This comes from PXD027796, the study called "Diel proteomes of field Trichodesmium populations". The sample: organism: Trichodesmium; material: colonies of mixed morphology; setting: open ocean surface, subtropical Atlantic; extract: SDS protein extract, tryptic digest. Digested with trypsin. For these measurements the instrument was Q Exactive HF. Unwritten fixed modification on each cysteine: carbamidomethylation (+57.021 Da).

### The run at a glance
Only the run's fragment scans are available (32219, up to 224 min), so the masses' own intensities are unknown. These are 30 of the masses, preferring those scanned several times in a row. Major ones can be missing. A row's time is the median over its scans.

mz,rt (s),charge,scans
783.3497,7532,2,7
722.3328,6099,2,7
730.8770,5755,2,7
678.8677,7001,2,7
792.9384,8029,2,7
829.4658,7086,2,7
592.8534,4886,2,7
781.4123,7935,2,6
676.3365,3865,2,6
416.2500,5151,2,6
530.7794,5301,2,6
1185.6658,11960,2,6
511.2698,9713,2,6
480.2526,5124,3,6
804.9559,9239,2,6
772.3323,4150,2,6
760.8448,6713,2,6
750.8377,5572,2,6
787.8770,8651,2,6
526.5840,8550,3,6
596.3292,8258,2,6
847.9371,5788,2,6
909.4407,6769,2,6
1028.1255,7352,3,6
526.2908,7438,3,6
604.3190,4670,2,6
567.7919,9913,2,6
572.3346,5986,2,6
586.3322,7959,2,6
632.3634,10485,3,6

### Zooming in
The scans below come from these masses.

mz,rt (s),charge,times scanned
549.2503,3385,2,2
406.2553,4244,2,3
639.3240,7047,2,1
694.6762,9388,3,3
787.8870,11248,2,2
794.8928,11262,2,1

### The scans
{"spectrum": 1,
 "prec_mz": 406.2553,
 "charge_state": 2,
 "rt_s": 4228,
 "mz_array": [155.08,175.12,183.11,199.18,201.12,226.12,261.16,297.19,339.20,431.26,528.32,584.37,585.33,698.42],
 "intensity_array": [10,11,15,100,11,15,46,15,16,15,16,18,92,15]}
Fragment annotation: 261.16 [y2], 431.26 [y4], 528.32 [y5], 585.33 [y6], 698.42 [y7], 199.18 [a2], 155.08 [int. GP]
Potential peptides:
#1 ILGPGLNK (45%)
#2 LLGPGLNK (45%)
Leucine and isoleucine cannot be told apart here.

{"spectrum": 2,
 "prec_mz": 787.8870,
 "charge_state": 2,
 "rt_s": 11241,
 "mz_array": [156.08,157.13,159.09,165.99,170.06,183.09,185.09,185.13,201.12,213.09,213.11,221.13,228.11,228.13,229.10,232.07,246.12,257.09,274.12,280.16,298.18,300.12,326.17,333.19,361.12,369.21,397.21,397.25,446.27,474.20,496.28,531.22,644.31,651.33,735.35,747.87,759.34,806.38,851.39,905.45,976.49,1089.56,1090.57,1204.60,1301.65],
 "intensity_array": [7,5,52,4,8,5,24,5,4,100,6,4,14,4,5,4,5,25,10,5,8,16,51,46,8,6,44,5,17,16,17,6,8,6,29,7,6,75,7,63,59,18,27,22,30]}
Fragment annotation: 333.19 [y2], 446.27 [y3], 735.35 [y5], 806.38 [y6], 905.45 [y7], 976.49 [y8], 1089.56 [y9], 1204.60 [y10], 1301.65 [y11], 651.33 [y11^2], 274.12 [b2], 246.12 [a2], 157.13 [int. LA-CO], 185.09 [int. SP], 185.13 [int. LA], 213.09 [int. PD], 232.07 [int. AC], 300.12 [int. SPD], 326.17 [int. PDL], 361.12 [int. ACE], 397.21 [int. PDLA], 474.20 [int. ACEL], 496.28 [int. PDLAV], 159.09 [imm(W)]
Potential peptides:
#1 WSPDLAVACELWK (99%)

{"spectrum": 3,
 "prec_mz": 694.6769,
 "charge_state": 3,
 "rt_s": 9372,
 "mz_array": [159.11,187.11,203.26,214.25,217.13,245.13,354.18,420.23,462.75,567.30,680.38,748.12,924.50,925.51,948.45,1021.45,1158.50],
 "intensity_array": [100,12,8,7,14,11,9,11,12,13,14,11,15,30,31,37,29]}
Fragment annotation: 420.23 [y3], 567.30 [y4], 680.38 [y5], 924.50 [y7], 462.75 [y7^2], 948.45 [y15^2], 187.11 [b2], 1021.45 [b9], 1158.50 [b10], 159.11 [a2], 217.13 [int. PF-CO], 245.13 [int. PF]
Potential peptides:
#1 SVSEEFRADHPFLFCIK (90%)

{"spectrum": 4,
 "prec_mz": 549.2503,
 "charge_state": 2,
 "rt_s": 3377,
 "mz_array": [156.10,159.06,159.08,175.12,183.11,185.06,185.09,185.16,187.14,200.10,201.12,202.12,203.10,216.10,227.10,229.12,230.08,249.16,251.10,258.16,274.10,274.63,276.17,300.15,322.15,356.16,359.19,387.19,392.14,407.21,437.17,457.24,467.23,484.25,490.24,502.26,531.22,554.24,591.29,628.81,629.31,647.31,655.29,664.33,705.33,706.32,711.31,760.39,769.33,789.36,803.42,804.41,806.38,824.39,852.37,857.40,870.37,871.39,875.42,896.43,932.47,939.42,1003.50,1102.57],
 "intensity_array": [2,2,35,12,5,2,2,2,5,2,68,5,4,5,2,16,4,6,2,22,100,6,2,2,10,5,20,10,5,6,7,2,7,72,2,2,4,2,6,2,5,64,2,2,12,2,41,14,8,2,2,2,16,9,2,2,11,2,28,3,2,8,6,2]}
Fragment annotation: 175.12 [y1], 322.15 [y2], 274.63 [y4^2], 711.31 [y5], 356.16 [y5^2], 824.39 [y6], 939.42 [y7], 159.08 [b2], 274.10 [b3], 387.19 [b4], 258.16 [y2-CH4SO], 484.25 [y4-CH4SO], 531.22 [y4-NH3], 647.31 [y5-CH4SO], 760.39 [y6-CH4SO], 806.38 [y6-H2O], 875.42 [y7-CH4SO], 359.19 [a4], 201.12 [int. DI-CO], 227.10 [int. PE], 229.12 [int. DI], 300.15 [int. ADI]
Potential peptides:
#1 SADIYPEM[Oxidation]R (99%)
Another precursor seems to contribute: DNTTIVAEGNEKEVK, 3+, precursor 549.61. Ions: 230.08 [b2], 803.42 [y7], 932.47 [y8], 1003.50 [y9], 1102.57 [y10]

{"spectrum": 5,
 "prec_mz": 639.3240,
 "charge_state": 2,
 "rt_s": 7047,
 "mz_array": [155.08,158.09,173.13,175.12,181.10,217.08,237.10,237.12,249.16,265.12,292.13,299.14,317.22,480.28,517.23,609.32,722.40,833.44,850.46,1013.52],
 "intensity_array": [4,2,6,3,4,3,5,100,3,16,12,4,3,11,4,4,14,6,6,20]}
Fragment annotation: 317.22 [y3], 480.28 [y4], 609.32 [y5], 722.40 [y6], 850.46 [y7], 1013.52 [y8], 265.12 [b2], 833.44 [y7-NH3], 237.12 [a2], 292.13 [int. YQ]
Potential peptides:
#1 TYYQLEYAVK (99%)

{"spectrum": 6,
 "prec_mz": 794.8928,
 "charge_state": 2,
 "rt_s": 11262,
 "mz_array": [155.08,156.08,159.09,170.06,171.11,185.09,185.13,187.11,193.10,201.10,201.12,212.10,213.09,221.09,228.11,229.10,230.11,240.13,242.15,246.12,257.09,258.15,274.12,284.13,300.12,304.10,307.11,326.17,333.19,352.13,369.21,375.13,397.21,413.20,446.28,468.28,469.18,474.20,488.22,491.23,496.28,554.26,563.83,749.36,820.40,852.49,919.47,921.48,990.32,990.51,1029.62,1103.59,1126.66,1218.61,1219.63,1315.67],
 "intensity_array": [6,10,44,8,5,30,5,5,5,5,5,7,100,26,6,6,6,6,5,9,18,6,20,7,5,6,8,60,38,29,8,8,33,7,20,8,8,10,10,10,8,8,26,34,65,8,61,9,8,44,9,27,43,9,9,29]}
Against scan 2, this peptide measures about 14.01 Da heavier. The peaks in common include scan 2's b2, y2 and y3. Moved by the same mass: scan 2's y5 to 749.36, y6 to 820.40, y7 to 919.47, y8 to 990.51, y9 to 1103.59.
Fragment annotation: 333.19 [y2], 446.28 [y3], 749.36 [y5], 820.40 [y6], 919.47 [y7], 990.51 [y8], 1103.59 [y9], 1218.61 [y10], 1315.67 [y11], 274.12 [b2], 246.12 [a2], 242.15 [int. AVA], 300.12 [int. SPD], 326.17 [int. PDL], 375.13 [int. ACE[Methyl]], 397.21 [int. PDLA], 413.20 [int. SPDL], 474.20 [int. VACE[Methyl]], 488.22 [int. ACE[Methyl]L], 496.28 [int. PDLAV], 159.09 [imm(W)]
Potential peptides:
#1 WSPDLAVACE[Methyl]LWK (90%)

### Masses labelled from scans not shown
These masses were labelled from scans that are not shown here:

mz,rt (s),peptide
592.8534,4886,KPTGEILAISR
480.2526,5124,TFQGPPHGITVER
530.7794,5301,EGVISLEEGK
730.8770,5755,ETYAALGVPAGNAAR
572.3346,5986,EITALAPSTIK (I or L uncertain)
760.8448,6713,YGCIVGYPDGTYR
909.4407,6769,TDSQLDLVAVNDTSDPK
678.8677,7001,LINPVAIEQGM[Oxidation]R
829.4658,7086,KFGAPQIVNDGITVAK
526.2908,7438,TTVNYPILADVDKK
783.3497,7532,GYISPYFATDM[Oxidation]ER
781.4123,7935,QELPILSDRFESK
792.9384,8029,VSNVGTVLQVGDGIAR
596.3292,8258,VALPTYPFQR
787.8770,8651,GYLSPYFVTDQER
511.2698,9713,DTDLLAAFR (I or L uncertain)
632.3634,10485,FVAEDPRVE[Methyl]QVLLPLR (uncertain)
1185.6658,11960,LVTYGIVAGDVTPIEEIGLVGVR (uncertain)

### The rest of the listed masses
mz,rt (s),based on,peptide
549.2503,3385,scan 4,SADIYPEM[Oxidation]R
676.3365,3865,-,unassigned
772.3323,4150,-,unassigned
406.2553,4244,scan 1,ILGPGLNK (I or L uncertain)
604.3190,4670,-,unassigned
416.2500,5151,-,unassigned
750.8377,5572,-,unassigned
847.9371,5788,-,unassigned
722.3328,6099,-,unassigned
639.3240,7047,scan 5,TYYQLEYAVK
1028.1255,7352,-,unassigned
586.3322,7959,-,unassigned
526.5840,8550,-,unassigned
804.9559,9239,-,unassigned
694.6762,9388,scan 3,SVSEEFRADHPFLFCIK
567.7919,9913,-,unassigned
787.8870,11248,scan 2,WSPDLAVACELWK
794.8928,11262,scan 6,WSPDLAVACE[Methyl]LWK